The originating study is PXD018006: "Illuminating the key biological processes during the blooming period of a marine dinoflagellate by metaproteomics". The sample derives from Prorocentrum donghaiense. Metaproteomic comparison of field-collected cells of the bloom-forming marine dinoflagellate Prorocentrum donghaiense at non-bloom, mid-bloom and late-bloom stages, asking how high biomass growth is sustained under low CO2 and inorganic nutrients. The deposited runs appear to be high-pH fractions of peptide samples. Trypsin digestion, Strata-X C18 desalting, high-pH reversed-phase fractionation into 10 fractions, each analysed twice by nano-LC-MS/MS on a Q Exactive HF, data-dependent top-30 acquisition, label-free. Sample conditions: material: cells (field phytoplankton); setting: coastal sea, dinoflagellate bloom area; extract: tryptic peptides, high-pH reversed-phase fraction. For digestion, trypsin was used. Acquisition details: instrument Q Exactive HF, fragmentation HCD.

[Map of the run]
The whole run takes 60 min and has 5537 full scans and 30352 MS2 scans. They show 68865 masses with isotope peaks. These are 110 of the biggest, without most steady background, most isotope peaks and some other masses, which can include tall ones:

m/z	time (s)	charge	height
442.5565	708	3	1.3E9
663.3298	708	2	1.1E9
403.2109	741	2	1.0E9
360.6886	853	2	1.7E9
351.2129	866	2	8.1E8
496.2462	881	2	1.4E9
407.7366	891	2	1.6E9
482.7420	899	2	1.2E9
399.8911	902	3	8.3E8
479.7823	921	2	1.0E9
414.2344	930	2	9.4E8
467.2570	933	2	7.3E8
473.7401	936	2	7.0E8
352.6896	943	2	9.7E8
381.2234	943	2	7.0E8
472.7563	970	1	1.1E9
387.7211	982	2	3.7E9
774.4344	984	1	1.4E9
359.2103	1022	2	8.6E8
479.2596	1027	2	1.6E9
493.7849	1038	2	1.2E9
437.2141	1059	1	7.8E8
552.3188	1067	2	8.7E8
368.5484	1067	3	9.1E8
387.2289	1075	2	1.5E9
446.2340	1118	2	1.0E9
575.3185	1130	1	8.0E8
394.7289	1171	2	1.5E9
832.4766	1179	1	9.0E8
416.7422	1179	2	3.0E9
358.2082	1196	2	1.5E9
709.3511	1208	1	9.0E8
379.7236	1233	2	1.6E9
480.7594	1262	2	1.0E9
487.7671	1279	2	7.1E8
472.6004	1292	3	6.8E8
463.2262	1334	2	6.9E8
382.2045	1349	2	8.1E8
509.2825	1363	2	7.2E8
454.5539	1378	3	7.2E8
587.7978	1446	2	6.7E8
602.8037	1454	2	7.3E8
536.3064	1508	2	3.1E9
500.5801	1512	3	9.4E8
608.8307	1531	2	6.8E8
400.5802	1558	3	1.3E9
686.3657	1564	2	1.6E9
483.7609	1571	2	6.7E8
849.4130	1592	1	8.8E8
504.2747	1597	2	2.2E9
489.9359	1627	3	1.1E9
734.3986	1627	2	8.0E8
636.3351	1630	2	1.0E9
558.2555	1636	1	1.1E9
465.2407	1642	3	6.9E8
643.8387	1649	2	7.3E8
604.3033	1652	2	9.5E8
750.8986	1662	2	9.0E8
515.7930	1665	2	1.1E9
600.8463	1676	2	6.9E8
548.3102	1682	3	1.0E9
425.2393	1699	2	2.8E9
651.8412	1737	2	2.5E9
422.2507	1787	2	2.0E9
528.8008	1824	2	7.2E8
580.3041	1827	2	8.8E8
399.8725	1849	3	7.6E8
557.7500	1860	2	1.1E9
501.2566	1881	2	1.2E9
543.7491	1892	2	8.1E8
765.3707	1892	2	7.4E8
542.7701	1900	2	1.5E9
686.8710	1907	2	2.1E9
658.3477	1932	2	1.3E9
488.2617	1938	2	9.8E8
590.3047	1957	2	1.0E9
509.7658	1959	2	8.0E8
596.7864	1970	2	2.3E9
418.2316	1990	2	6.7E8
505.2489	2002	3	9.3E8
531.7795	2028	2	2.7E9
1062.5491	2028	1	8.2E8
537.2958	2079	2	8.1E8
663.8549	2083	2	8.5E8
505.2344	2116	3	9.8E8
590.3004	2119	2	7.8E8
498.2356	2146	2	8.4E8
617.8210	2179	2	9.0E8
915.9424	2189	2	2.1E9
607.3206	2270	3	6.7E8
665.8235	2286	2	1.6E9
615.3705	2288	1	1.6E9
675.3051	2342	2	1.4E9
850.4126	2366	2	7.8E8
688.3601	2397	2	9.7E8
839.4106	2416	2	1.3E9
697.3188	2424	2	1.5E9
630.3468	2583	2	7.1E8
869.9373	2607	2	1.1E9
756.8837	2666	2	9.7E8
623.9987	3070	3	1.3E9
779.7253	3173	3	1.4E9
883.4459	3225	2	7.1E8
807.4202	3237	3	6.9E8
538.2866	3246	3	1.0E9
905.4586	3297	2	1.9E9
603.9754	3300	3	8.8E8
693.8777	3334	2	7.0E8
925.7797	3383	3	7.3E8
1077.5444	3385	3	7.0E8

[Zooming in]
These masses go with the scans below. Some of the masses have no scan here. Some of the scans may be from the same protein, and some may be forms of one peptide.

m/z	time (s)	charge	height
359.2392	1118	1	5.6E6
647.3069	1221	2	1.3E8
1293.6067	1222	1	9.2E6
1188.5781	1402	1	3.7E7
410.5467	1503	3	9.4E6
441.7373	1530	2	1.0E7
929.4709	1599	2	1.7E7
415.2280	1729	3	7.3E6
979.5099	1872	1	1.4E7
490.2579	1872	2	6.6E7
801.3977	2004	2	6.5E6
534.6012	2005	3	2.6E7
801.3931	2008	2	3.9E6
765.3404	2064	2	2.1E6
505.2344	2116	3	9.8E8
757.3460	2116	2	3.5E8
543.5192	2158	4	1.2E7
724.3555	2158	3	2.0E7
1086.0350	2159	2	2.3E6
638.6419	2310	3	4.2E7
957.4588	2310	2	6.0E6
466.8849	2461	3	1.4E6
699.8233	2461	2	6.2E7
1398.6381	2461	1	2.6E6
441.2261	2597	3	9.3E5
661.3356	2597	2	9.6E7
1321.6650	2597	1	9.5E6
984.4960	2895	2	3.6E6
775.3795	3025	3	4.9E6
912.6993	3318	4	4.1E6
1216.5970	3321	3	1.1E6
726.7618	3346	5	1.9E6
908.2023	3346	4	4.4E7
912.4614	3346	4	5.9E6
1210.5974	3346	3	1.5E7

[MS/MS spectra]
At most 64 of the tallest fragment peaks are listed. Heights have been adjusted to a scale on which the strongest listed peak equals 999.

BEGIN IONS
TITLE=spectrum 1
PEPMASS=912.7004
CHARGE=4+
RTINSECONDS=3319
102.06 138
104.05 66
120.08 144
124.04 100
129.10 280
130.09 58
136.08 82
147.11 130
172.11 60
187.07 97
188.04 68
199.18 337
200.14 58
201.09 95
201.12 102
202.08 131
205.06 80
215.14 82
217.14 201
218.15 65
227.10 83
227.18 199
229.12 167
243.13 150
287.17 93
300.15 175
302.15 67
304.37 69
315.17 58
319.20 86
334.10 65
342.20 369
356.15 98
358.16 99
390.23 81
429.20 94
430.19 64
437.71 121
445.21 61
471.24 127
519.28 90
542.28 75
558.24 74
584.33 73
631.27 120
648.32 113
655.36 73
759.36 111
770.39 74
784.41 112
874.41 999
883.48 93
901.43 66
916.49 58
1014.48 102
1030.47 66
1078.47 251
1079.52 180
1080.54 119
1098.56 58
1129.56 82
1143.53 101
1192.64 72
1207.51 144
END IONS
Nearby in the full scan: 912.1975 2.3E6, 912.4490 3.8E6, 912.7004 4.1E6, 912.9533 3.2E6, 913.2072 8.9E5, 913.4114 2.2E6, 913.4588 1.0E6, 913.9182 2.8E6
Ions assigned:
m/z 147.11: y1 +K
m/z 218.15: y2 +A
m/z 319.20: y3 +T
m/z 390.23: y4 +A
m/z 519.28: y5 +E
m/z 648.32: y6 +E
m/z 874.41: y8 +PE
m/z 437.71: y8 2+
m/z 1078.47: y10 +GM[+15.9949]
m/z 1207.51: y11 +E
m/z 227.18: b2 +IL
m/z 342.20: b3 +D
m/z 584.33: b5 +LE
m/z 655.36: b6 +A
m/z 784.41: b7 +E
m/z 883.48: b8 +V
m/z 1098.56: b10 +NT
m/z 129.10: y1-H2O
m/z 130.09: y1-NH3
m/z 200.14: y2-H2O
m/z 201.12: y2-NH3
m/z 429.20: y8-NH3 2+
m/z 1080.54: b10-H2O
m/z 199.18: a2
m/z 187.07: int. EG
m/z 201.09: int. EA
m/z 205.06: int. GM[+15.9949]
m/z 215.14: int. LE-CO
m/z 227.10: int. PE
m/z 229.12: int. LD
m/z 243.13: int. LE
m/z 300.15: int. AEV
m/z 315.17: int. VNT
m/z 334.10: int. EGM[+15.9949]
m/z 356.15: int. PEE
m/z 358.16: int. DLE
m/z 445.21: int. PFAE
m/z 471.24: int. LDLE
m/z 631.27: int. PFAEGE
m/z 102.06: Imm-E
m/z 104.05: Imm-M
m/z 120.08: Imm-F
Suggested sequence: ILDLEAEVNTVVEAAKPFAEGEIEGM[+15.9949]PEEEATAK as its M+2 isotope, probability 90%
From: EF-hand domain-containing protein (PCOR1329_LOCUS46359, A0ABN9U967, Prorocentrum cordatum)

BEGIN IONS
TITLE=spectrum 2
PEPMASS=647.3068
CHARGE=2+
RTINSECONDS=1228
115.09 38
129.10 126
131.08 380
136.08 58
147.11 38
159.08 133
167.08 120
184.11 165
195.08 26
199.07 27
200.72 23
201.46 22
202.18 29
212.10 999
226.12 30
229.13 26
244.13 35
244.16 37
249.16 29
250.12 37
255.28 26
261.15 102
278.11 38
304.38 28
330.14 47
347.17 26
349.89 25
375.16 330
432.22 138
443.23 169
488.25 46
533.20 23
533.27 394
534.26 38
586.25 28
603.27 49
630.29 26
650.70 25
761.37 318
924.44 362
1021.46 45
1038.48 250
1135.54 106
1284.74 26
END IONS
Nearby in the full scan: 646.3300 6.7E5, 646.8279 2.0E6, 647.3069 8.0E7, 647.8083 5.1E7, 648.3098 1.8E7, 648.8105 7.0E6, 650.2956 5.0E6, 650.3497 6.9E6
Ions assigned:
m/z 147.11: y1 +K
m/z 261.15: y2 +N
m/z 432.22: y4 +GN
m/z 533.27: y5 +T
m/z 761.37: y7 +LD
m/z 924.44: y8 +Y
m/z 1038.48: y9 +N
m/z 1135.54: y10 +P
m/z 159.08: b2 +SA
m/z 129.10: y1-H2O
m/z 244.13: y2-NH3
m/z 1021.46: y9-NH3
m/z 131.08: a2
m/z 184.11: int. PN-CO
m/z 212.10: int. PN
m/z 250.12: int. NY-CO
m/z 278.11: int. NY
m/z 375.16: int. PNY
m/z 603.27: int. PNYLD
m/z 136.08: Imm-Y
Suggested sequence: SAPNYLDTGNNK, probability 99%
From: Serine/threonine-protein phosphatase (PCOR1329_LOCUS66349, A0ABN9WG58, Prorocentrum cordatum)

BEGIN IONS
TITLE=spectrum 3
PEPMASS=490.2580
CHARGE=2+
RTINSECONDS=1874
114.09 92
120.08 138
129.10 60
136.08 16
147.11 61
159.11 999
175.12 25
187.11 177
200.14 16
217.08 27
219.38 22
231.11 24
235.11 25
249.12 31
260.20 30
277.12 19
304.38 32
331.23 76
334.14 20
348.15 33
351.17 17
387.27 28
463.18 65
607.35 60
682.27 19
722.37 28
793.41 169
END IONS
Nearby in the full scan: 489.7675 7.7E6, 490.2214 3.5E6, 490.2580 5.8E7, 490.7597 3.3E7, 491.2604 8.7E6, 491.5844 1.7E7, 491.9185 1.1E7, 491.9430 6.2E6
Ions assigned:
m/z 147.11: y1 +K
m/z 260.20: y2 +L
m/z 331.23: y3 +A
m/z 607.35: y5 +FE
m/z 722.37: y6 +D
m/z 793.41: y7 +A
m/z 187.11: b2 +SV
m/z 129.10: y1-H2O
m/z 159.11: a2
m/z 249.12: int. FE-CO
m/z 277.12: int. FE
m/z 334.14: int. ADF
m/z 348.15: int. FEA
m/z 463.18: int. ADFE
m/z 120.08: Imm-F
Suggested sequence: SVADFEALK, probability 95%
From: Uncharacterized protein (PCOR1329_LOCUS1615, A0ABN9PJ86, Prorocentrum cordatum)

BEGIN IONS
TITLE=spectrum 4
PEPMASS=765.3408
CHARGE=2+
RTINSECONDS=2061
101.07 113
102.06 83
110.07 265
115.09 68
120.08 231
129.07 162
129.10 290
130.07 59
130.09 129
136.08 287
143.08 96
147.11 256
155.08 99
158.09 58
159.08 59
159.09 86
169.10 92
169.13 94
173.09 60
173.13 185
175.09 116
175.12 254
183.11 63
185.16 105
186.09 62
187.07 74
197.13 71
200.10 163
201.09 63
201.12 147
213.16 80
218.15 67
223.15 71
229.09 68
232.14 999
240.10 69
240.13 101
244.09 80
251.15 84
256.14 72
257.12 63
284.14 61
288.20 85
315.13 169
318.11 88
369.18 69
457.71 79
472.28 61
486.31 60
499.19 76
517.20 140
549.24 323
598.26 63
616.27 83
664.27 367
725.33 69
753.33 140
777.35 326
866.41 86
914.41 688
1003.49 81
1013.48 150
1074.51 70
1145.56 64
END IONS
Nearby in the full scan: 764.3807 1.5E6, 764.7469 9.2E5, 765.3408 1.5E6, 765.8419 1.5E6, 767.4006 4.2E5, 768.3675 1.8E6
Ions assigned:
m/z 175.12: y1 +R
m/z 232.14: y2 +G
m/z 549.24: y5 +AMD
m/z 664.27: y6 +D
m/z 777.35: y7 +I
m/z 914.41: y8 +H
m/z 457.71: y8 2+
m/z 1013.48: y9 +V
m/z 129.07: b2 +AG
m/z 200.10: b3 +A
m/z 315.13: b4 +D
m/z 517.20: b5 +W[+15.9949]
m/z 616.27: b6 +V
m/z 753.33: b7 +H
m/z 866.41: b8 +I
m/z 158.09: y1-NH3
m/z 598.26: b6-H2O
m/z 101.07: a2
m/z 725.33: a7
m/z 159.08: int. AD-CO
m/z 187.07: int. AD
m/z 223.15: int. HI-CO
m/z 244.09: int. GAD
m/z 251.15: int. HI
m/z 318.11: int. DW[+15.9949]
m/z 110.07: Imm-H
m/z 159.09: Imm-W
Suggested sequence: AGADW[+15.9949]VHIDAMDGR, probability 90%
From: ribulose-phosphate 3-epimerase (PCOR1329_LOCUS33973, A0ABN9SZ42, Prorocentrum cordatum)

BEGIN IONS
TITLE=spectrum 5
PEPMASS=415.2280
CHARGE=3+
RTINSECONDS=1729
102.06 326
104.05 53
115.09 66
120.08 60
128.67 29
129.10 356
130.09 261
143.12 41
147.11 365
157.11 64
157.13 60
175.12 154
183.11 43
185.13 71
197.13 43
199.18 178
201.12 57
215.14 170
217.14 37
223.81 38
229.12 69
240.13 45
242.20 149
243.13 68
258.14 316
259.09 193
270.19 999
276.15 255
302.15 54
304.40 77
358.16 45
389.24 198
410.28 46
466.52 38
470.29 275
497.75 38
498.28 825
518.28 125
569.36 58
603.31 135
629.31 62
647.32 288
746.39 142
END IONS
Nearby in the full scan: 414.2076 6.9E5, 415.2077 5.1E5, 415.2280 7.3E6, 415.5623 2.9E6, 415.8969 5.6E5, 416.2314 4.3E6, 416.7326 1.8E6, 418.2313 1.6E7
Ions assigned:
m/z 147.11: y1 +K
m/z 276.15: y2 +E
m/z 389.24: y3 +I
m/z 518.28: y4 +E
m/z 647.32: y5 +E
m/z 746.39: y6 +V
m/z 270.19: b2 +RI
m/z 498.28: b4 +PM
m/z 129.10: y1-H2O
m/z 130.09: y1-NH3
m/z 258.14: y2-H2O
m/z 629.31: y5-H2O
m/z 175.12: b3-H2O 2+
m/z 242.20: a2
m/z 470.29: a4
m/z 201.12: int. VE-CO
m/z 215.14: int. EI-CO
m/z 229.12: int. VE
m/z 243.13: int. EI
m/z 259.09: int. EE
m/z 358.16: int. VEE
m/z 102.06: Imm-E
m/z 104.05: Imm-M
Suggested sequence: RIPMVEEIEK, probability 99%
From: Lysine--tRNA ligase (PCOR1329_LOCUS82900, A0ABN9Y6C6, Prorocentrum cordatum)

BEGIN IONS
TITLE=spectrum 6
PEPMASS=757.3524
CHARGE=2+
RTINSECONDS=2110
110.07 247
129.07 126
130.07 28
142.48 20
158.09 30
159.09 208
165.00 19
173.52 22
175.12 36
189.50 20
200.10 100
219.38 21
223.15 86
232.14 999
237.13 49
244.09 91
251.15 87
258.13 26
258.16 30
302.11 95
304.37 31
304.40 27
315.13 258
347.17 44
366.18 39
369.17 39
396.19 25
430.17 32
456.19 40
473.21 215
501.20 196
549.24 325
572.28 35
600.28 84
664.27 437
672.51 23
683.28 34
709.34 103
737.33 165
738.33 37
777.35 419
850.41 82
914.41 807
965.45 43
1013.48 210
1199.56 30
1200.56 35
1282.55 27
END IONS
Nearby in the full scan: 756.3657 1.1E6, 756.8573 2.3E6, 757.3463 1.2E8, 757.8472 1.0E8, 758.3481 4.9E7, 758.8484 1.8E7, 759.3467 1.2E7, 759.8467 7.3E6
Compared with scan 4, this peptide measures about 15.98 Da lighter. Shared peaks include scan 4's b4, y1, y2, y5, y6, y7, y8 and y9.
Ions assigned:
m/z 175.12: y1 +R
m/z 232.14: y2 +G
m/z 347.17: y3 +D
m/z 549.24: y5 +AM
m/z 664.27: y6 +D
m/z 777.35: y7 +I
m/z 914.41: y8 +H
m/z 1013.48: y9 +V
m/z 1199.56: y10 +W
m/z 129.07: b2 +AG
m/z 200.10: b3 +A
m/z 315.13: b4 +D
m/z 501.20: b5 +W
m/z 600.28: b6 +V
m/z 737.33: b7 +H
m/z 369.17: b7 2+
m/z 850.41: b8 +I
m/z 965.45: b9 +D
m/z 1282.55: b12 +AMD
m/z 158.09: y1-NH3
m/z 473.21: a5
m/z 572.28: a6
m/z 709.34: a7
m/z 223.15: int. HI-CO
m/z 237.13: int. VH
m/z 244.09: int. GAD
m/z 251.15: int. HI
m/z 302.11: int. DW
m/z 366.18: int. HID
m/z 430.17: int. GADW
m/z 110.07: Imm-H
m/z 159.09: Imm-W
m/z 1200.56: y10 isotope
Suggested sequence: AGADWVHIDAMDGR, probability 90%
From: ribulose-phosphate 3-epimerase (PCOR1329_LOCUS33973, A0ABN9SZ42, Prorocentrum cordatum)

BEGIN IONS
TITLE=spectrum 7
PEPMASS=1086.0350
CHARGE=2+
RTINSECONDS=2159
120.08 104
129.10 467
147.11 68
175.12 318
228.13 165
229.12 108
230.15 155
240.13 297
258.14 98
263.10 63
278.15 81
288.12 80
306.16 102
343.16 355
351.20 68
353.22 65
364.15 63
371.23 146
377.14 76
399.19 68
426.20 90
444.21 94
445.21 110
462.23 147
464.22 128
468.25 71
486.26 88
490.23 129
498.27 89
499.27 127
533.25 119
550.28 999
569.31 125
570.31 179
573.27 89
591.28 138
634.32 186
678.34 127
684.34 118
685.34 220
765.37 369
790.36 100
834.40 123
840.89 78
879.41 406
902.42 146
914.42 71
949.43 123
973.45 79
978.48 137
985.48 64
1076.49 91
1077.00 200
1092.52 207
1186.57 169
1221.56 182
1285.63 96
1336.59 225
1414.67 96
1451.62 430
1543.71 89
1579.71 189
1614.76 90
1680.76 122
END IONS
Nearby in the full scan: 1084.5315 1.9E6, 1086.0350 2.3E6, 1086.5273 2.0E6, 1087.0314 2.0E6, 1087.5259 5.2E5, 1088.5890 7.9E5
Ions assigned:
m/z 147.11: y1 +K
m/z 278.15: y2 +M
m/z 464.22: y4 +GE
m/z 634.32: y6 +GL
m/z 765.37: y7 +M
m/z 902.42: y8 +H
m/z 973.45: y9 +A
m/z 1186.57: y11 +VN
m/z 1285.63: y12 +V
m/z 1414.67: y13 +E
m/z 1543.71: y14 +E
m/z 1614.76: y15 +A
m/z 258.14: b2 +EK
m/z 371.23: b3 +I
m/z 486.26: b4 +D
m/z 985.48: b9
m/z 129.10: y1-H2O
m/z 834.40: y16-H2O 2+
m/z 240.13: b2-H2O
m/z 353.22: b3-H2O
m/z 468.25: b4-H2O
m/z 230.15: a2
m/z 228.13: int. GLG
Suggested sequence: EKIDAAEEVVNAHMGLGEMK, probability 90%
From: Nicotinamide phosphoribosyltransferase (PCOR1329_LOCUS27548, A0ABN9S8T2, Prorocentrum cordatum)

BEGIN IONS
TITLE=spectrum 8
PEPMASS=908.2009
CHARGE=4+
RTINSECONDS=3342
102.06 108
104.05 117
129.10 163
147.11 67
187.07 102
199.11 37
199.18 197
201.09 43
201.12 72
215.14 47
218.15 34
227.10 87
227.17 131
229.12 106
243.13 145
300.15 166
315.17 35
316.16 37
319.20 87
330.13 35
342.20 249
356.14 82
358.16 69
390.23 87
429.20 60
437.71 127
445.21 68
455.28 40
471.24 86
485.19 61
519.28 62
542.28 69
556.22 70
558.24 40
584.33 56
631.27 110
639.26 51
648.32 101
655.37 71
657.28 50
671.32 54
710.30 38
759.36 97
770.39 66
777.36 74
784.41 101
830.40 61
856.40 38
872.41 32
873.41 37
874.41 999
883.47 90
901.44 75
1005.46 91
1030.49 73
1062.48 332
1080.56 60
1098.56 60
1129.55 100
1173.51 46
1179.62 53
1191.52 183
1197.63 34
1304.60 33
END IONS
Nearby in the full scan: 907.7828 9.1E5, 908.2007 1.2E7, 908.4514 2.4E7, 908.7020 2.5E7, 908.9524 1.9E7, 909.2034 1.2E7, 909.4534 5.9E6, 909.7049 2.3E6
Ions assigned:
m/z 147.11: y1 +K
m/z 218.15: y2 +A
m/z 319.20: y3 +T
m/z 390.23: y4 +A
m/z 519.28: y5 +E
m/z 648.32: y6 +E
m/z 777.36: y7 +E
m/z 874.41: y8 +P
m/z 437.71: y8 2+
m/z 1005.46: y9 +M
m/z 1062.48: y10 +G
m/z 1191.52: y11 +E
m/z 1304.60: y12 +I
m/z 227.17: b2 +IL
m/z 342.20: b3 +D
m/z 455.28: b4 +L
m/z 584.33: b5 +E
m/z 655.37: b6 +A
m/z 784.41: b7 +E
m/z 883.47: b8 +V
m/z 1098.56: b10 +NT
m/z 1197.63: b11 +V
m/z 129.10: y1-H2O
m/z 201.12: y2-NH3
m/z 856.40: y8-H2O
m/z 429.20: y8-NH3 2+
m/z 1173.51: y11-H2O
m/z 1080.56: b10-H2O
m/z 1179.62: b11-H2O
m/z 199.18: a2
m/z 187.07: int. EG
m/z 199.11: int. PE-CO
m/z 201.09: int. EA
m/z 215.14: int. LE-CO
m/z 227.10: int. PE
m/z 229.12: int. LD
m/z 243.13: int. LE
m/z 300.15: int. AEV
m/z 315.17: int. VNT
m/z 316.16: int. PFA
m/z 330.13: int. EAE
m/z 356.14: int. PEE
m/z 358.16: int. DLE
m/z 445.21: int. PFAE
m/z 471.24: int. LDLE
m/z 485.19: int. PEEE
m/z 556.22: int. PEEEA
m/z 631.27: int. PFAEGE
m/z 102.06: Imm-E
m/z 104.05: Imm-M
Suggested sequence: ILDLEAEVNTVVEAAKPFAEGEIEGMPEEEATAK, probability 99%
From: EF-hand domain-containing protein (PCOR1329_LOCUS46359, A0ABN9U967, Prorocentrum cordatum)

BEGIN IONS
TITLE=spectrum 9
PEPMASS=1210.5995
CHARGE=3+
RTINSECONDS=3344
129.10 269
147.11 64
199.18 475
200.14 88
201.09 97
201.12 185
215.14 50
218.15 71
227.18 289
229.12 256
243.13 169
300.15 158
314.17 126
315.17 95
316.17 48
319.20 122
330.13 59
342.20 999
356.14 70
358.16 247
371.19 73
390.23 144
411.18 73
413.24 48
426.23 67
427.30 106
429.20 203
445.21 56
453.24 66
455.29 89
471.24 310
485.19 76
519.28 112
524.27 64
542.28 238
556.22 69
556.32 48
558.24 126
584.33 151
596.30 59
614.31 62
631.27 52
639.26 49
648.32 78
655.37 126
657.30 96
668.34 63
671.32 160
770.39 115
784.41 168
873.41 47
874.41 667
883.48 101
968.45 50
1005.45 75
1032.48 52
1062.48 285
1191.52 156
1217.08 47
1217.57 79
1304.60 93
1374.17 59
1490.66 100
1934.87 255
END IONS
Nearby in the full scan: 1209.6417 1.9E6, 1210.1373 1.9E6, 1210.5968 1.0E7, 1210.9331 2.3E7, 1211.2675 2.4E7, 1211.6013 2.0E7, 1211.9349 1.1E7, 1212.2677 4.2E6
The same neutral mass as scan 8, in a different charge state and at about the same time. Recurring here: scan 8's y4, y5, y6, y8, y9, y10, y11 and y12.
Ions assigned:
m/z 147.11: y1 +K
m/z 218.15: y2 +A
m/z 319.20: y3 +T
m/z 390.23: y4 +A
m/z 519.28: y5 +E
m/z 648.32: y6 +E
m/z 874.41: y8 +PE
m/z 1005.45: y9 +M
m/z 1062.48: y10 +G
m/z 1191.52: y11 +E
m/z 1304.60: y12 +I
m/z 1490.66: y14 +GE
m/z 1934.87: y18
m/z 1217.08: y23 2+
m/z 227.18: b2 +IL
m/z 342.20: b3 +D
m/z 455.29: b4 +L
m/z 584.33: b5 +E
m/z 655.37: b6 +A
m/z 784.41: b7 +E
m/z 883.48: b8 +V
m/z 129.10: y1-H2O
m/z 200.14: y2-H2O
m/z 201.12: y2-NH3
m/z 429.20: y8-NH3 2+
m/z 199.18: a2
m/z 201.09: int. EA
m/z 215.14: int. LE-CO
m/z 229.12: int. LD
m/z 243.13: int. LE
m/z 300.15: int. AEV
m/z 314.17: int. LEA
m/z 315.17: int. VNT
m/z 316.17: int. PFA
m/z 330.13: int. EAE
m/z 356.14: int. PEE
m/z 358.16: int. DLE
m/z 371.19: int. VEAA
m/z 445.21: int. PFAE
m/z 471.24: int. LDLE
m/z 485.19: int. PEEE
m/z 556.22: int. PEEEA
m/z 631.27: int. PFAEGE
Suggested sequence: ILDLEAEVNTVVEAAKPFAEGEIEGMPEEEATAK, probability 99%
From: EF-hand domain-containing protein (PCOR1329_LOCUS46359, A0ABN9U967, Prorocentrum cordatum)

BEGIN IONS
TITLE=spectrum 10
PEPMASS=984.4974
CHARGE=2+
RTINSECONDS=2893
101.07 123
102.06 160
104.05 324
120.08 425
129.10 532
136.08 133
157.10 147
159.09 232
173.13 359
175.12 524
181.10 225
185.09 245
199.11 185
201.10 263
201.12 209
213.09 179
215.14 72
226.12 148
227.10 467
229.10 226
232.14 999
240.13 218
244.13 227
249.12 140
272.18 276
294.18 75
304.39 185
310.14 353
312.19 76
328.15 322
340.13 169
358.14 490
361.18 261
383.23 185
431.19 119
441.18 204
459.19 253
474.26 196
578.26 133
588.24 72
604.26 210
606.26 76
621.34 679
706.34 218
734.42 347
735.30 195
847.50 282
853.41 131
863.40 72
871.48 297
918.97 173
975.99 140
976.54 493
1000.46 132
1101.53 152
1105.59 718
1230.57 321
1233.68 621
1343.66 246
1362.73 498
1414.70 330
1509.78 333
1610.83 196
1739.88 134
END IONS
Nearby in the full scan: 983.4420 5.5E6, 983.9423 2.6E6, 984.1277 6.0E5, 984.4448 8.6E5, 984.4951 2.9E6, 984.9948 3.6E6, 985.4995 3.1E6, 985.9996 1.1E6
Ions assigned:
m/z 175.12: y1 +R
m/z 232.14: y2 +G
m/z 361.18: y3 +E
m/z 474.26: y4 +L
m/z 621.34: y5 +F
m/z 734.42: y6 +I
m/z 847.50: y7 +L
m/z 976.54: y8 +E
m/z 1105.59: y9 +E
m/z 1233.68: y10 +K
m/z 1362.73: y11 +E
m/z 1509.78: y12 +F
m/z 1610.83: y13 +T
m/z 1739.88: y14 +E
m/z 918.97: y15 2+ +P
m/z 229.10: b2 +MP
m/z 358.14: b3 +E
m/z 459.19: b4 +T
m/z 606.26: b5 +F
m/z 735.30: b6 +E
m/z 863.40: b7 +K
m/z 340.13: b3-H2O
m/z 441.18: b4-H2O
m/z 588.24: b5-H2O
m/z 201.10: a2
m/z 431.19: a4
m/z 578.26: a5
m/z 975.99: p-NH3 2+
m/z 199.11: int. PE-CO
m/z 227.10: int. PE
m/z 249.12: int. TF
m/z 310.14: int. PET-H2O
m/z 328.15: int. PET
m/z 604.26: int. PETFE
m/z 102.06: Imm-E
m/z 104.05: Imm-M
m/z 120.08: Imm-F
Suggested sequence: MPETFEKEELIFLEGR, probability 99%
From: EF-hand domain-containing protein (PCOR1329_LOCUS46359, A0ABN9U967, Prorocentrum cordatum)

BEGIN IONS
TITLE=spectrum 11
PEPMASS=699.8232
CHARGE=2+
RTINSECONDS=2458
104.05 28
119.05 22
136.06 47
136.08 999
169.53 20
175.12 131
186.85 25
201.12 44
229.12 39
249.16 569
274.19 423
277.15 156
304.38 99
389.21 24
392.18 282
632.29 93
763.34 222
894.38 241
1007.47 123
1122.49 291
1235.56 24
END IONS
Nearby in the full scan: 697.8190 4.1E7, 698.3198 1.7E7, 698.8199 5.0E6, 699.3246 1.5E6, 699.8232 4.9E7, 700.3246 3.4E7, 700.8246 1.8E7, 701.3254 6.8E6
Ions assigned:
m/z 175.12: y1 +R
m/z 274.19: y2 +V
m/z 389.21: y3 +D
m/z 632.29: y5 +NE
m/z 763.34: y6 +M
m/z 894.38: y7 +M
m/z 1007.47: y8 +L
m/z 1122.49: y9 +D
m/z 1235.56: y10 +L
m/z 277.15: b2 +YL
m/z 392.18: b3 +D
m/z 249.16: a2
m/z 201.12: int. LD-CO
m/z 229.12: int. LD
m/z 104.05: Imm-M
m/z 136.08: Imm-Y
Suggested sequence: YLDLMMNEDVR, probability 99%
From: Lysine--tRNA ligase (PCOR1329_LOCUS82900, A0ABN9Y6C6, Prorocentrum cordatum)

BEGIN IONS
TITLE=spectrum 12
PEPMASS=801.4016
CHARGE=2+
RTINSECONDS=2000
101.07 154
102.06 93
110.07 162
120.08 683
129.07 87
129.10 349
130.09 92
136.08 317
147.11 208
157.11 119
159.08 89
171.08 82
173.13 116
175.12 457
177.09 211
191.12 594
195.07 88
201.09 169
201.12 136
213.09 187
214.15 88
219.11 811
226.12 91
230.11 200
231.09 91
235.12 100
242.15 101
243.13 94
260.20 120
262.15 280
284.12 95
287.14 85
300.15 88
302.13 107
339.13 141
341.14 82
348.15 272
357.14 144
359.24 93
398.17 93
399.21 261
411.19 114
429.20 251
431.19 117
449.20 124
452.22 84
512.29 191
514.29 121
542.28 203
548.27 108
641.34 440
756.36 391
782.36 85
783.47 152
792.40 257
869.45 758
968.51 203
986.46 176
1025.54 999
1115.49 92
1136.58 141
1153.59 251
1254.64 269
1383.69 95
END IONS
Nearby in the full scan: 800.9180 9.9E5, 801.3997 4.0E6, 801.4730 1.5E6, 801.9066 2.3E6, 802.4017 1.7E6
Ions assigned:
m/z 175.12: y1 +R
m/z 262.15: y2 +S
m/z 399.21: y3 +H
m/z 512.29: y4 +L
m/z 641.34: y5 +E
m/z 756.36: y6 +D
m/z 869.45: y7 +L
m/z 968.51: y8 +V
m/z 1025.54: y9 +G
m/z 1153.59: y10 +Q
m/z 1254.64: y11 +T
m/z 1383.69: y12 +E
m/z 219.11: b2 +FA
m/z 348.15: b3 +E
m/z 449.20: b4 +T
m/z 157.11: y1-H2O
m/z 1136.58: y10-NH3
m/z 431.19: b4-H2O
m/z 191.12: a2
m/z 792.40: p-H2O 2+
m/z 201.09: int. AE
m/z 230.11: int. TQ
m/z 284.12: int. AET-H2O
m/z 287.14: int. TQG
m/z 302.13: int. AET
m/z 101.07: Imm-Q
m/z 102.06: Imm-E
m/z 110.07: Imm-H
m/z 120.08: Imm-F
Suggested sequence: FAETQGVLDELHSR, probability 99%
From: NOG C-terminal domain-containing protein (PCOR1329_LOCUS85208, A0ABN9YI07, Prorocentrum cordatum)

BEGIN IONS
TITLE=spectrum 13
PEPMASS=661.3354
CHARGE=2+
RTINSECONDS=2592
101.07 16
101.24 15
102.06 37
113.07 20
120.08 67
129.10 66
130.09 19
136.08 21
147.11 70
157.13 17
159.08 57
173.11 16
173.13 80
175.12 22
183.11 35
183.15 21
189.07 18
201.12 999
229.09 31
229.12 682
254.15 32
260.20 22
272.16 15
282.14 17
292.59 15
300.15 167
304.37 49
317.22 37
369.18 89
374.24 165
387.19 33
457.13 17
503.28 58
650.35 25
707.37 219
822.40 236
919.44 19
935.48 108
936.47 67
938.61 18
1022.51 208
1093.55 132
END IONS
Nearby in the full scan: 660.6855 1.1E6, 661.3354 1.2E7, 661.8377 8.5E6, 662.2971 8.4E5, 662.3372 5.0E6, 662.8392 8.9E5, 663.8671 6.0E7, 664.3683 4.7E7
Ions assigned:
m/z 147.11: y1 +K
m/z 260.20: y2 +L
m/z 317.22: y3 +G
m/z 374.24: y4 +G
m/z 503.28: y5 +E
m/z 650.35: y6 +F
m/z 707.37: y7 +G
m/z 822.40: y8 +D
m/z 935.48: y9 +L
m/z 1022.51: y10 +S
m/z 1093.55: y11 +A
m/z 229.12: b2 +DL
m/z 300.15: b3 +A
m/z 387.19: b4 +S
m/z 129.10: y1-H2O
m/z 130.09: y1-NH3
m/z 282.14: b3-H2O
m/z 369.18: b4-H2O
m/z 201.12: a2
m/z 272.16: a3
m/z 159.08: int. AS
m/z 102.06: Imm-E
m/z 120.08: Imm-F
Suggested sequence: DLASLDGFEGGLK, probability 99%
From: MPN domain-containing protein (PCOR1329_LOCUS75636, A0ABN9XGP5, Prorocentrum cordatum)

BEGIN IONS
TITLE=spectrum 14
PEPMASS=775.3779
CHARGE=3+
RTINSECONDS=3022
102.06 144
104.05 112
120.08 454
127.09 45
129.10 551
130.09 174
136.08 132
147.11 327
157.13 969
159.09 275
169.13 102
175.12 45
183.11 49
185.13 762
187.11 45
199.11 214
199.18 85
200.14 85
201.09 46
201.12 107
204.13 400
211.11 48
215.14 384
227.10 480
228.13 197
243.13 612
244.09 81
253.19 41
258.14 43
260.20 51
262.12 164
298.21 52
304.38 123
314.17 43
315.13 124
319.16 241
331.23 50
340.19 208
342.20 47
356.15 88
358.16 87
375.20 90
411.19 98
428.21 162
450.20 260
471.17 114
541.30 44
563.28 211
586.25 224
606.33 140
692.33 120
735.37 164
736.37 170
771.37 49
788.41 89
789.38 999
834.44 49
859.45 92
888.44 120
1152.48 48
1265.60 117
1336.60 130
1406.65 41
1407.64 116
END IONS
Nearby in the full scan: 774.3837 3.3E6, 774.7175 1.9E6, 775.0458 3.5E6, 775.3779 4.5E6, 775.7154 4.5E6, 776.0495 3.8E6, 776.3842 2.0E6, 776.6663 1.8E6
Ions assigned:
m/z 147.11: y1 +K
m/z 204.13: y2 +G
m/z 319.16: y3 +D
m/z 450.20: y4 +M
m/z 563.28: y5 +I
m/z 692.33: y6 +E
m/z 789.38: y7 +P
m/z 888.44: y8 +V
m/z 1265.60: y11 +YDV
m/z 185.13: b2 +AL
m/z 298.21: b3 +L
m/z 1336.60: b11
m/z 129.10: y1-H2O
m/z 130.09: y1-NH3
m/z 187.11: y2-NH3
m/z 771.37: y7-H2O
m/z 157.13: a2
m/z 199.11: int. PE-CO
m/z 215.14: int. LE-CO
m/z 227.10: int. PE
m/z 243.13: int. LE
m/z 314.17: int. DVV
m/z 340.19: int. PEI
m/z 358.16: int. LED
m/z 586.25: int. PEIMD
m/z 102.06: Imm-E
m/z 104.05: Imm-M
m/z 136.08: Imm-Y
m/z 159.09: Imm-W
Suggested sequence: ALLEDDSWKYDVVPEIMDGK as its M+1 isotope, probability 99%
From: NOG C-terminal domain-containing protein (PCOR1329_LOCUS85208, A0ABN9YI07, Prorocentrum cordatum)

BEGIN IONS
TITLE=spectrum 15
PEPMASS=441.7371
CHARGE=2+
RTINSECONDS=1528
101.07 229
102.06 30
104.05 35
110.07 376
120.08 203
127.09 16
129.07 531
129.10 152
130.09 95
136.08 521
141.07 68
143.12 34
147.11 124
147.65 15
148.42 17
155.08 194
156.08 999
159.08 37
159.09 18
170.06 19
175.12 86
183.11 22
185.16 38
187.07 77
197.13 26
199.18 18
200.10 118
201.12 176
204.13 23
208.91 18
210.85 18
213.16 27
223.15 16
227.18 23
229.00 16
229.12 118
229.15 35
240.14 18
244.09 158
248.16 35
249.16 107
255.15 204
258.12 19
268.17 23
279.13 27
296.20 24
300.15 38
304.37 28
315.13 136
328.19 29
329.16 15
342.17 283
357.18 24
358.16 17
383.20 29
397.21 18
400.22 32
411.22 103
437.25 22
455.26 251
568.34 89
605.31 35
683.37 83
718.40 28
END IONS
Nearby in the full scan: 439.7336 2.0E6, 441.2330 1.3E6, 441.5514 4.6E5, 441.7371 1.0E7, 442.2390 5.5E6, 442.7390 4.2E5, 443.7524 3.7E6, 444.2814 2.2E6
Ions assigned:
m/z 156.08: y1 +H
m/z 255.15: y2 +V
m/z 342.17: y3 +S
m/z 455.26: y4 +I
m/z 568.34: y5 +I
m/z 683.37: y6 +D
m/z 129.07: b2 +AG
m/z 200.10: b3 +A
m/z 315.13: b4 +D
m/z 437.25: y4-H2O
m/z 397.21: y8-H2O 2+
m/z 101.07: a2
m/z 159.08: int. AD-CO
m/z 183.11: int. IS-H2O
m/z 187.07: int. AD
m/z 199.18: int. II-CO
m/z 201.12: int. IS
m/z 227.18: int. II
m/z 229.12: int. DI
m/z 244.09: int. GAD
m/z 300.15: int. ADI
m/z 357.18: int. GADI
m/z 110.07: Imm-H
Suggested sequence: AGADIISVH, probability 99%
From: ribulose-phosphate 3-epimerase (PCOR1329_LOCUS33973, A0ABN9SZ42, Prorocentrum cordatum)

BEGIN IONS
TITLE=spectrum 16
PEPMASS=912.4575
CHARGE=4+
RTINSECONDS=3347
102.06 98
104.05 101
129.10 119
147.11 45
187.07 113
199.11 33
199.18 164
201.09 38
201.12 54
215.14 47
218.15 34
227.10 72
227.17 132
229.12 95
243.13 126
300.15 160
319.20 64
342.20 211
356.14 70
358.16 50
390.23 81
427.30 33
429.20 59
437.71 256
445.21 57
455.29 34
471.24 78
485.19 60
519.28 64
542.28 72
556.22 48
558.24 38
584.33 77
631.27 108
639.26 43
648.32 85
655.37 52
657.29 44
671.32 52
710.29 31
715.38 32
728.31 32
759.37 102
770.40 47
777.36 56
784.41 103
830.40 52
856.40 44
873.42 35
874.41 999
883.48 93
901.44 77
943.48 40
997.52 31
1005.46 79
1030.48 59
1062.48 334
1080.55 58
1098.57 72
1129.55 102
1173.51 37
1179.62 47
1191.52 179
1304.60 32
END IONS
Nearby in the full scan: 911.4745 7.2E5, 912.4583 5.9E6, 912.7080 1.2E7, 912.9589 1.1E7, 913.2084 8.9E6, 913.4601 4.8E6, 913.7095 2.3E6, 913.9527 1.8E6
Ions assigned:
m/z 147.11: y1 +K
m/z 218.15: y2 +A
m/z 319.20: y3 +T
m/z 390.23: y4 +A
m/z 519.28: y5 +E
m/z 648.32: y6 +E
m/z 777.36: y7 +E
m/z 874.41: y8 +P
m/z 437.71: y8 2+
m/z 1005.46: y9 +M
m/z 1062.48: y10 +G
m/z 1191.52: y11 +E
m/z 1304.60: y12 +I
m/z 227.17: b2 +IL
m/z 342.20: b3 +D
m/z 455.29: b4 +L
m/z 584.33: b5 +E
m/z 655.37: b6 +A
m/z 784.41: b7 +E
m/z 883.48: b8 +V
m/z 997.52: b9 +N
m/z 1098.57: b10 +T
m/z 129.10: y1-H2O
m/z 201.12: y2-NH3
m/z 856.40: y8-H2O
m/z 429.20: y8-NH3 2+
m/z 1173.51: y11-H2O
m/z 1080.55: b10-H2O
m/z 1179.62: b11-H2O
m/z 199.18: a2
m/z 187.07: int. EG
m/z 199.11: int. PE-CO
m/z 201.09: int. EA
m/z 215.14: int. LE-CO
m/z 227.10: int. PE
m/z 229.12: int. LD
m/z 243.13: int. LE
m/z 300.15: int. AEV
m/z 356.14: int. PEE
m/z 358.16: int. DLE
m/z 471.24: int. LDLE
m/z 485.19: int. PEEE
m/z 556.22: int. PEEEA
m/z 102.06: Imm-E
m/z 104.05: Imm-M
Suggested sequence: ILDLEAEVNTVVEAAKP[+15.9949]FAEGEIEGMPEEEATAK as its M+1 isotope, probability 90%
From: EF-hand domain-containing protein (PCOR1329_LOCUS46359, A0ABN9U967, Prorocentrum cordatum)

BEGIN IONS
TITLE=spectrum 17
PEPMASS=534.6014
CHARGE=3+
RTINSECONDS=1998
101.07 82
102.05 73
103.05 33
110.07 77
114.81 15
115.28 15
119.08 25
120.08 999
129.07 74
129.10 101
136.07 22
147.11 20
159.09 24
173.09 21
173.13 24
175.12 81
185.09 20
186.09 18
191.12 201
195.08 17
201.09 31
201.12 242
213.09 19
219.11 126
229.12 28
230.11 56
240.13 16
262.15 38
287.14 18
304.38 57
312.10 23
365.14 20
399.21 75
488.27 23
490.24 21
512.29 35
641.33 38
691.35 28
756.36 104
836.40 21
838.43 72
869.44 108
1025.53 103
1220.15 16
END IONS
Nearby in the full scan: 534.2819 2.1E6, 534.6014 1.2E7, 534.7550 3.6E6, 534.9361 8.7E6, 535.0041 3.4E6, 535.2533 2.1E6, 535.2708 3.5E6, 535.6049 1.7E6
The same neutral mass as scan 12, in a different charge state and at about the same time. The peaks in common include that scan's y1, y2, y3, y4, y5, y6, y7 and y9.
Ions assigned:
m/z 175.12: y1 +R
m/z 262.15: y2 +S
m/z 399.21: y3 +H
m/z 512.29: y4 +L
m/z 641.33: y5 +E
m/z 756.36: y6 +D
m/z 869.44: y7 +L
m/z 1025.53: y9 +GV
m/z 219.11: b2 +FA
m/z 191.12: a2
m/z 173.09: int. AE-CO
m/z 186.09: int. QG
m/z 201.09: int. AE
m/z 201.12: int. LD-CO
m/z 229.12: int. LD
m/z 230.11: int. TQ
m/z 287.14: int. TQG
m/z 101.07: Imm-Q
m/z 102.05: Imm-E
m/z 110.07: Imm-H
m/z 120.08: Imm-F
Suggested sequence: FAETQGVLDELHSR, probability 99%
From: NOG C-terminal domain-containing protein (PCOR1329_LOCUS85208, A0ABN9YI07, Prorocentrum cordatum)

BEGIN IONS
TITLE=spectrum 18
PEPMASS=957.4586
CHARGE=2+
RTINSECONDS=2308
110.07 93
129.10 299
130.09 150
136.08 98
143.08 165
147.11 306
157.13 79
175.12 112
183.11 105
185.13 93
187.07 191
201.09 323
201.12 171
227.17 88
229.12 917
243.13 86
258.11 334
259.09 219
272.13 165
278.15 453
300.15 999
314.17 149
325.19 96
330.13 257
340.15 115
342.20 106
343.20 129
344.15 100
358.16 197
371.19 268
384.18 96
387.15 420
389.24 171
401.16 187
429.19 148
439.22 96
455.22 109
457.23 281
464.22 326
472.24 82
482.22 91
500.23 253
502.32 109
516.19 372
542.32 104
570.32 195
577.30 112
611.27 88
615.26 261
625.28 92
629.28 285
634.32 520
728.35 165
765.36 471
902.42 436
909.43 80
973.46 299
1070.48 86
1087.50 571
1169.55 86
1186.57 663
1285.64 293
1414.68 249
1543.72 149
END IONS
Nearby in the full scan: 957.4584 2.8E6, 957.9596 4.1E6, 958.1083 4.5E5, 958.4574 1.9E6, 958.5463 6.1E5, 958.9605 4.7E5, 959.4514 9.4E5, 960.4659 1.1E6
Relative to scan 7, this peptide measures about 257.15 Da lighter. Shared peaks include scan 7's y6, y7, y8, y9, y11, y12, y13 and y14.
Ions assigned:
m/z 147.11: y1 +K
m/z 278.15: y2 +M
m/z 464.22: y4 +GE
m/z 577.30: y5 +L
m/z 634.32: y6 +G
m/z 765.36: y7 +M
m/z 902.42: y8 +H
m/z 973.46: y9 +A
m/z 1087.50: y10 +N
m/z 1186.57: y11 +V
m/z 1285.64: y12 +V
m/z 1414.68: y13 +E
m/z 1543.72: y14 +E
m/z 229.12: b2 +ID
m/z 300.15: b3 +A
m/z 371.19: b4 +A
m/z 500.23: b5 +E
m/z 629.28: b6 +E
m/z 728.35: b7 +V
m/z 129.10: y1-H2O
m/z 130.09: y1-NH3
m/z 1070.48: y10-NH3
m/z 1169.55: y11-NH3
m/z 482.22: b5-H2O
m/z 611.27: b6-H2O
m/z 201.12: a2
m/z 343.20: a4
m/z 472.24: a5
m/z 143.08: int. AA
m/z 187.07: int. DA
m/z 201.09: int. AE
m/z 258.11: int. DAA
m/z 259.09: int. EE
m/z 272.13: int. AAE
m/z 330.13: int. AEE
m/z 340.15: int. EEV-H2O
m/z 358.16: int. EEV
m/z 387.15: int. DAAE
m/z 401.16: int. AAEE
m/z 429.19: int. AEEV
m/z 457.23: int. EEVV
m/z 110.07: Imm-H
Suggested sequence: IDAAEEVVNAHMGLGEMK, probability 99%
From: Nicotinamide phosphoribosyltransferase (PCOR1329_LOCUS27548, A0ABN9S8T2, Prorocentrum cordatum)

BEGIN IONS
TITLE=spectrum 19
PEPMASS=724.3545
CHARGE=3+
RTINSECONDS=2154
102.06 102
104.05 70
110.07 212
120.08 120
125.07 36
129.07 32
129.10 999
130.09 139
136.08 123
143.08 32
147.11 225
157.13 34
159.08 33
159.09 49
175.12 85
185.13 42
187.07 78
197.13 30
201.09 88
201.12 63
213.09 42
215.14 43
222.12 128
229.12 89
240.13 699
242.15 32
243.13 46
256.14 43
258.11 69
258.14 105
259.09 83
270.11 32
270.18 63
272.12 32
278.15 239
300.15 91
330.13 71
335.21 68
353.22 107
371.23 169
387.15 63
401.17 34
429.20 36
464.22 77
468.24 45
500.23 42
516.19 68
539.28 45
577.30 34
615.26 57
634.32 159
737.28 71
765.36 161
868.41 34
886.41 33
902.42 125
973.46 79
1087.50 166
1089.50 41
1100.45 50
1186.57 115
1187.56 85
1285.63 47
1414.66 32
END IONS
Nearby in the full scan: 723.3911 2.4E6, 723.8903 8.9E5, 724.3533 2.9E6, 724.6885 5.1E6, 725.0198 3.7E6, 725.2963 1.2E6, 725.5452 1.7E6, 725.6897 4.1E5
Same neutral mass as scan 7, in a different charge state and at about the same time. Recurring here: that scan's y4, y6, y7, y8, y9, y11, y12 and y13.
Ions assigned:
m/z 147.11: y1 +K
m/z 278.15: y2 +M
m/z 464.22: y4 +GE
m/z 577.30: y5 +L
m/z 634.32: y6 +G
m/z 765.36: y7 +M
m/z 902.42: y8 +H
m/z 973.46: y9 +A
m/z 1087.50: y10 +N
m/z 1186.57: y11 +V
m/z 1285.63: y12 +V
m/z 1414.66: y13 +E
m/z 258.14: b2 +EK
m/z 371.23: b3 +I
m/z 886.41: b8
m/z 129.10: y1-H2O
m/z 130.09: y1-NH3
m/z 240.13: b2-H2O
m/z 353.22: b3-H2O
m/z 468.24: b4-H2O
m/z 539.28: b5-H2O
m/z 868.41: b8-H2O
m/z 102.06: a1
m/z 143.08: int. AA
m/z 159.08: int. DA-CO
m/z 187.07: int. DA
m/z 201.09: int. AE
m/z 201.12: int. ID-CO
m/z 229.12: int. ID
m/z 258.11: int. DAA
m/z 259.09: int. EE
m/z 272.12: int. AAE
m/z 300.15: int. IDA
m/z 330.13: int. AEE
m/z 387.15: int. DAAE
m/z 401.17: int. AAEE
m/z 429.20: int. AEEV
m/z 104.05: Imm-M
m/z 110.07: Imm-H
Suggested sequence: EKIDAAEEVVNAHMGLGEMK, probability 99%
From: Nicotinamide phosphoribosyltransferase (PCOR1329_LOCUS27548, A0ABN9S8T2, Prorocentrum cordatum)

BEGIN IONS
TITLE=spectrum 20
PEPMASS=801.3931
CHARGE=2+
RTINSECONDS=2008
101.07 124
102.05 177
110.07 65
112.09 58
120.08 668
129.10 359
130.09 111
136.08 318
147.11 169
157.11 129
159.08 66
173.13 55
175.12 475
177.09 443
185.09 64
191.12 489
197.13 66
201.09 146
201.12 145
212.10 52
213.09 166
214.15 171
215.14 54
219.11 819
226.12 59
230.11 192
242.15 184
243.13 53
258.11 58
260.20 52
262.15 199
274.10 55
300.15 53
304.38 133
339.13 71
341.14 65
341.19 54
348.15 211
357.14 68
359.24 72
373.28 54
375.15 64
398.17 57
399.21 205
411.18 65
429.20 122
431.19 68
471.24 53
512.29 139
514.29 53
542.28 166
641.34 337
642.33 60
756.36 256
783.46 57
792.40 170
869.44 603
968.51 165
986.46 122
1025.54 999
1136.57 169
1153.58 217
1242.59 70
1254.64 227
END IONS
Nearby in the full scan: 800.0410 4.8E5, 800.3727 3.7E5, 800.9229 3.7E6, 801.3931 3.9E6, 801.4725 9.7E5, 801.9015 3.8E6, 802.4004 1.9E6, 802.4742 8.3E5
Same neutral mass as scan 17, in a different charge state and at about the same time. Recurring here: that scan's y1, y2, y3, y4, y5, y6, y7 and y9.
Ions assigned:
m/z 175.12: y1 +R
m/z 262.15: y2 +S
m/z 399.21: y3 +H
m/z 512.29: y4 +L
m/z 641.34: y5 +E
m/z 756.36: y6 +D
m/z 869.44: y7 +L
m/z 968.51: y8 +V
m/z 1025.54: y9 +G
m/z 1153.58: y10 +Q
m/z 1254.64: y11 +T
m/z 219.11: b2 +FA
m/z 348.15: b3 +E
m/z 157.11: y1-H2O
m/z 1136.57: y10-NH3
m/z 431.19: b4-H2O
m/z 191.12: a2
m/z 792.40: p-H2O 2+
m/z 201.09: int. AE
m/z 212.10: int. TQ-H2O
m/z 215.14: int. EL-CO
m/z 230.11: int. TQ
m/z 243.13: int. EL
m/z 101.07: Imm-Q
m/z 102.05: Imm-E
m/z 110.07: Imm-H
m/z 112.09: Imm-R-NH3
m/z 120.08: Imm-F
Suggested sequence: FAETQGVLDELHSR, probability 90%
From: NOG C-terminal domain-containing protein (PCOR1329_LOCUS85208, A0ABN9YI07, Prorocentrum cordatum)

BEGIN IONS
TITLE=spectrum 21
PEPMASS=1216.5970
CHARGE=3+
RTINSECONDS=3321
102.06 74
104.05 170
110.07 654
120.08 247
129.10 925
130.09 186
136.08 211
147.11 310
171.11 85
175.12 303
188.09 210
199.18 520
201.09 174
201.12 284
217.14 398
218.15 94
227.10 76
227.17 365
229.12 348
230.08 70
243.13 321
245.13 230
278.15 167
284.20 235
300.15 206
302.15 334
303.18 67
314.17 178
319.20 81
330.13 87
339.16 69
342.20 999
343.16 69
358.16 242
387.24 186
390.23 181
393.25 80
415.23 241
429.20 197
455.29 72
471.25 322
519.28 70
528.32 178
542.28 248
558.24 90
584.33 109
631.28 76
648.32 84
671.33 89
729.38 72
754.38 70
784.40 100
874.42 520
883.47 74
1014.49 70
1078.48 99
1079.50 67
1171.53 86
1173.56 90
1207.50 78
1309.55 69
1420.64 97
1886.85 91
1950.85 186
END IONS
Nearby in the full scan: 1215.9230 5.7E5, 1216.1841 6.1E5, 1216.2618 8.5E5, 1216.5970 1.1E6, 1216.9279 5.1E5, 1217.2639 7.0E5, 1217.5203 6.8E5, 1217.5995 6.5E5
Ions assigned:
m/z 147.11: y1 +K
m/z 218.15: y2 +A
m/z 319.20: y3 +T
m/z 390.23: y4 +A
m/z 519.28: y5 +E
m/z 648.32: y6 +E
m/z 874.42: y8 +PE
m/z 1078.48: y10 +GM[+15.9949]
m/z 1207.50: y11 +E
m/z 1950.85: y18
m/z 227.17: b2 +IL
m/z 342.20: b3 +D
m/z 455.29: b4 +L
m/z 584.33: b5 +E
m/z 784.40: b7 +AE
m/z 883.47: b8 +V
m/z 129.10: y1-H2O
m/z 130.09: y1-NH3
m/z 201.12: y2-NH3
m/z 429.20: y8-NH3 2+
m/z 1886.85: y18-CH4SO
m/z 199.18: a2
m/z 300.15: int. AEV
m/z 314.17: int. LEA
m/z 330.13: int. EAE
m/z 343.16: int. EVN
m/z 358.16: int. DLE
m/z 471.25: int. LDLE
m/z 102.06: Imm-E
m/z 104.05: Imm-M
m/z 120.08: Imm-F
Suggested sequence: ILDLEAEVNTVVEAAKPFAEGEIEGM[+15.9949]PEEEATAK as its M+2 isotope, probability 85%; ILDLEAEVN[+0.9840]TVVEAAKPFAEGEIEGM[+15.9949]PEEEATAK as its M+1 isotope, probability 5%
The extra dalton could be deamidation or an isotope peak.
From: EF-hand domain-containing protein (PCOR1329_LOCUS46359, A0ABN9U967, Prorocentrum cordatum)

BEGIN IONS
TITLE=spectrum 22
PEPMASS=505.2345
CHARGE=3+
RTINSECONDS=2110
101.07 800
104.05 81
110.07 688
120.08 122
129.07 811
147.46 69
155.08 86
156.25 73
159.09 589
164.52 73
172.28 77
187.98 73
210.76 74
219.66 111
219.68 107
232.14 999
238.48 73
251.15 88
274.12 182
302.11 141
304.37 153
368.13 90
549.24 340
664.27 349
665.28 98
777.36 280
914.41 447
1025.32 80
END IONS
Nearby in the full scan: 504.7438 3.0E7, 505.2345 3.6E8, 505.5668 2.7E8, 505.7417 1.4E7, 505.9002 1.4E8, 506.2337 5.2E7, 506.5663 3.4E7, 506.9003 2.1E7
Same neutral mass as scan 6, at another charge and at about the same time. The peaks in common include that scan's b2, y2, y5, y6, y7 and y8.
Ions assigned:
m/z 232.14: y2 +GR
m/z 549.24: y5 +AMD
m/z 664.27: y6 +D
m/z 777.36: y7 +I
m/z 914.41: y8 +H
m/z 129.07: b2 +AG
m/z 101.07: a2
m/z 251.15: int. HI
m/z 274.12: int. DW-CO
m/z 302.11: int. DW
m/z 104.05: Imm-M
m/z 110.07: Imm-H
m/z 159.09: Imm-W
Suggested sequence: AGADWVHIDAMDGR, probability 90%
From: ribulose-phosphate 3-epimerase (PCOR1329_LOCUS33973, A0ABN9SZ42, Prorocentrum cordatum)

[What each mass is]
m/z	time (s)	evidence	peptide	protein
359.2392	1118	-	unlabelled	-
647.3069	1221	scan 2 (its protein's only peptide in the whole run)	SAPNYLDTGNNK	Serine/threonine-protein phosphatase (A0ABN9WG58) (rests on one peptide)
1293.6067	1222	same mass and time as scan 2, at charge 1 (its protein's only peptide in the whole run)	SAPNYLDTGNNK	Serine/threonine-protein phosphatase (A0ABN9WG58) (rests on one peptide)
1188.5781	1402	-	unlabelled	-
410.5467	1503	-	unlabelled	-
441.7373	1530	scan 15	AGADIISVH	ribulose-phosphate 3-epimerase (A0ABN9SZ42)
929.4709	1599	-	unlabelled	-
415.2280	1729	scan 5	RIPMVEEIEK	Lysine--tRNA ligase (A0ABN9Y6C6)
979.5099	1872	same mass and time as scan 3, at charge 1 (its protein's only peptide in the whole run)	SVADFEALK	Uncharacterized protein (A0ABN9PJ86) (rests on one peptide)
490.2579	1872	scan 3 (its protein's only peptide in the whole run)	SVADFEALK	Uncharacterized protein (A0ABN9PJ86) (rests on one peptide)
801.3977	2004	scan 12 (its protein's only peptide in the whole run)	FAETQGVLDELHSR	NOG C-terminal domain-containing protein (A0ABN9YI07) (rests on one peptide)
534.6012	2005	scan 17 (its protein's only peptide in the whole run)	FAETQGVLDELHSR	NOG C-terminal domain-containing protein (A0ABN9YI07) (rests on one peptide)
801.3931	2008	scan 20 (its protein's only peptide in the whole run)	FAETQGVLDELHSR	NOG C-terminal domain-containing protein (A0ABN9YI07) (rests on one peptide)
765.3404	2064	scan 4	AGADW[+15.9949]VHIDAMDGR	ribulose-phosphate 3-epimerase (A0ABN9SZ42)
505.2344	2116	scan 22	AGADWVHIDAMDGR	ribulose-phosphate 3-epimerase (A0ABN9SZ42)
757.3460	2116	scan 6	AGADWVHIDAMDGR	ribulose-phosphate 3-epimerase (A0ABN9SZ42)
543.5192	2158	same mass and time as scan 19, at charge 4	EKIDAAEEVVNAHMGLGEMK	Nicotinamide phosphoribosyltransferase (A0ABN9S8T2)
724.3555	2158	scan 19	EKIDAAEEVVNAHMGLGEMK	Nicotinamide phosphoribosyltransferase (A0ABN9S8T2)
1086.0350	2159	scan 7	EKIDAAEEVVNAHMGLGEMK	Nicotinamide phosphoribosyltransferase (A0ABN9S8T2)
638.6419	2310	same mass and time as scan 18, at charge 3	IDAAEEVVNAHMGLGEMK	Nicotinamide phosphoribosyltransferase (A0ABN9S8T2)
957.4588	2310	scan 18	IDAAEEVVNAHMGLGEMK	Nicotinamide phosphoribosyltransferase (A0ABN9S8T2)
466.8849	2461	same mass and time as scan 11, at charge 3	YLDLMMNEDVR	Lysine--tRNA ligase (A0ABN9Y6C6)
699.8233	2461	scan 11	YLDLMMNEDVR	Lysine--tRNA ligase (A0ABN9Y6C6)
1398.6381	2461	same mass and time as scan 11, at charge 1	YLDLMMNEDVR	Lysine--tRNA ligase (A0ABN9Y6C6)
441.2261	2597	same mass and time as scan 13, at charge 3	DLASLDGFEGGLK	MPN domain-containing protein (A0ABN9XGP5)
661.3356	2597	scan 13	DLASLDGFEGGLK	MPN domain-containing protein (A0ABN9XGP5)
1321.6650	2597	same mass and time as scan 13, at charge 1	DLASLDGFEGGLK	MPN domain-containing protein (A0ABN9XGP5)
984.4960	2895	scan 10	MPETFEKEELIFLEGR	EF-hand domain-containing protein (A0ABN9U967)
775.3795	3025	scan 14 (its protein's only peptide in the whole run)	ALLEDDSWKYDVVPEIMDGK as its M+1 isotope	NOG C-terminal domain-containing protein (A0ABN9YI07) (rests on one peptide)
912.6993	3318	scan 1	ILDLEAEVNTVVEAAKPFAEGEIEGM[+15.9949]PEEEATAK as its M+2 isotope	EF-hand domain-containing protein (A0ABN9U967)
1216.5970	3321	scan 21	ILDLEAEVNTVVEAAKPFAEGEIEGM[+15.9949]PEEEATAK as its M+2 isotope	EF-hand domain-containing protein (A0ABN9U967)
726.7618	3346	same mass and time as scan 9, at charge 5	ILDLEAEVNTVVEAAKPFAEGEIEGMPEEEATAK	EF-hand domain-containing protein (A0ABN9U967)
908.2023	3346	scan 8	ILDLEAEVNTVVEAAKPFAEGEIEGMPEEEATAK	EF-hand domain-containing protein (A0ABN9U967)
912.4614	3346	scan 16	ILDLEAEVNTVVEAAKP[+15.9949]FAEGEIEGMPEEEATAK as its M+1 isotope	EF-hand domain-containing protein (A0ABN9U967)
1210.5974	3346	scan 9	ILDLEAEVNTVVEAAKPFAEGEIEGMPEEEATAK	EF-hand domain-containing protein (A0ABN9U967)

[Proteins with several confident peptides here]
- Scans 1, 8, 9, 10, 16 and 21: 2 peptides of EF-hand domain-containing protein (PCOR1329_LOCUS46359, A0ABN9U967, Prorocentrum cordatum). These scans cover residues 77-110 and 259-274 of its 531 residues.
- Scans 4, 6, 15 and 22: 2 peptides of ribulose-phosphate 3-epimerase (PCOR1329_LOCUS33973, A0ABN9SZ42, Prorocentrum cordatum). These scans cover residues 131-144 and 187-195 of its 329 residues.
- Scans 5 and 11: 2 peptides of Lysine--tRNA ligase (PCOR1329_LOCUS82900, A0ABN9Y6C6, Prorocentrum cordatum). These scans cover residues 210-220 and 372-381 of its 611 residues.
- Scans 7, 18 and 19: 2 peptides of Nicotinamide phosphoribosyltransferase (PCOR1329_LOCUS27548, A0ABN9S8T2, Prorocentrum cordatum). These scans cover residues 95-114 of its 524 residues.
- Scans 12, 14, 17 and 20: 2 peptides of NOG C-terminal domain-containing protein (PCOR1329_LOCUS85208, A0ABN9YI07, Prorocentrum cordatum). These scans cover residues 34-53 and 93-106 of its 260 residues.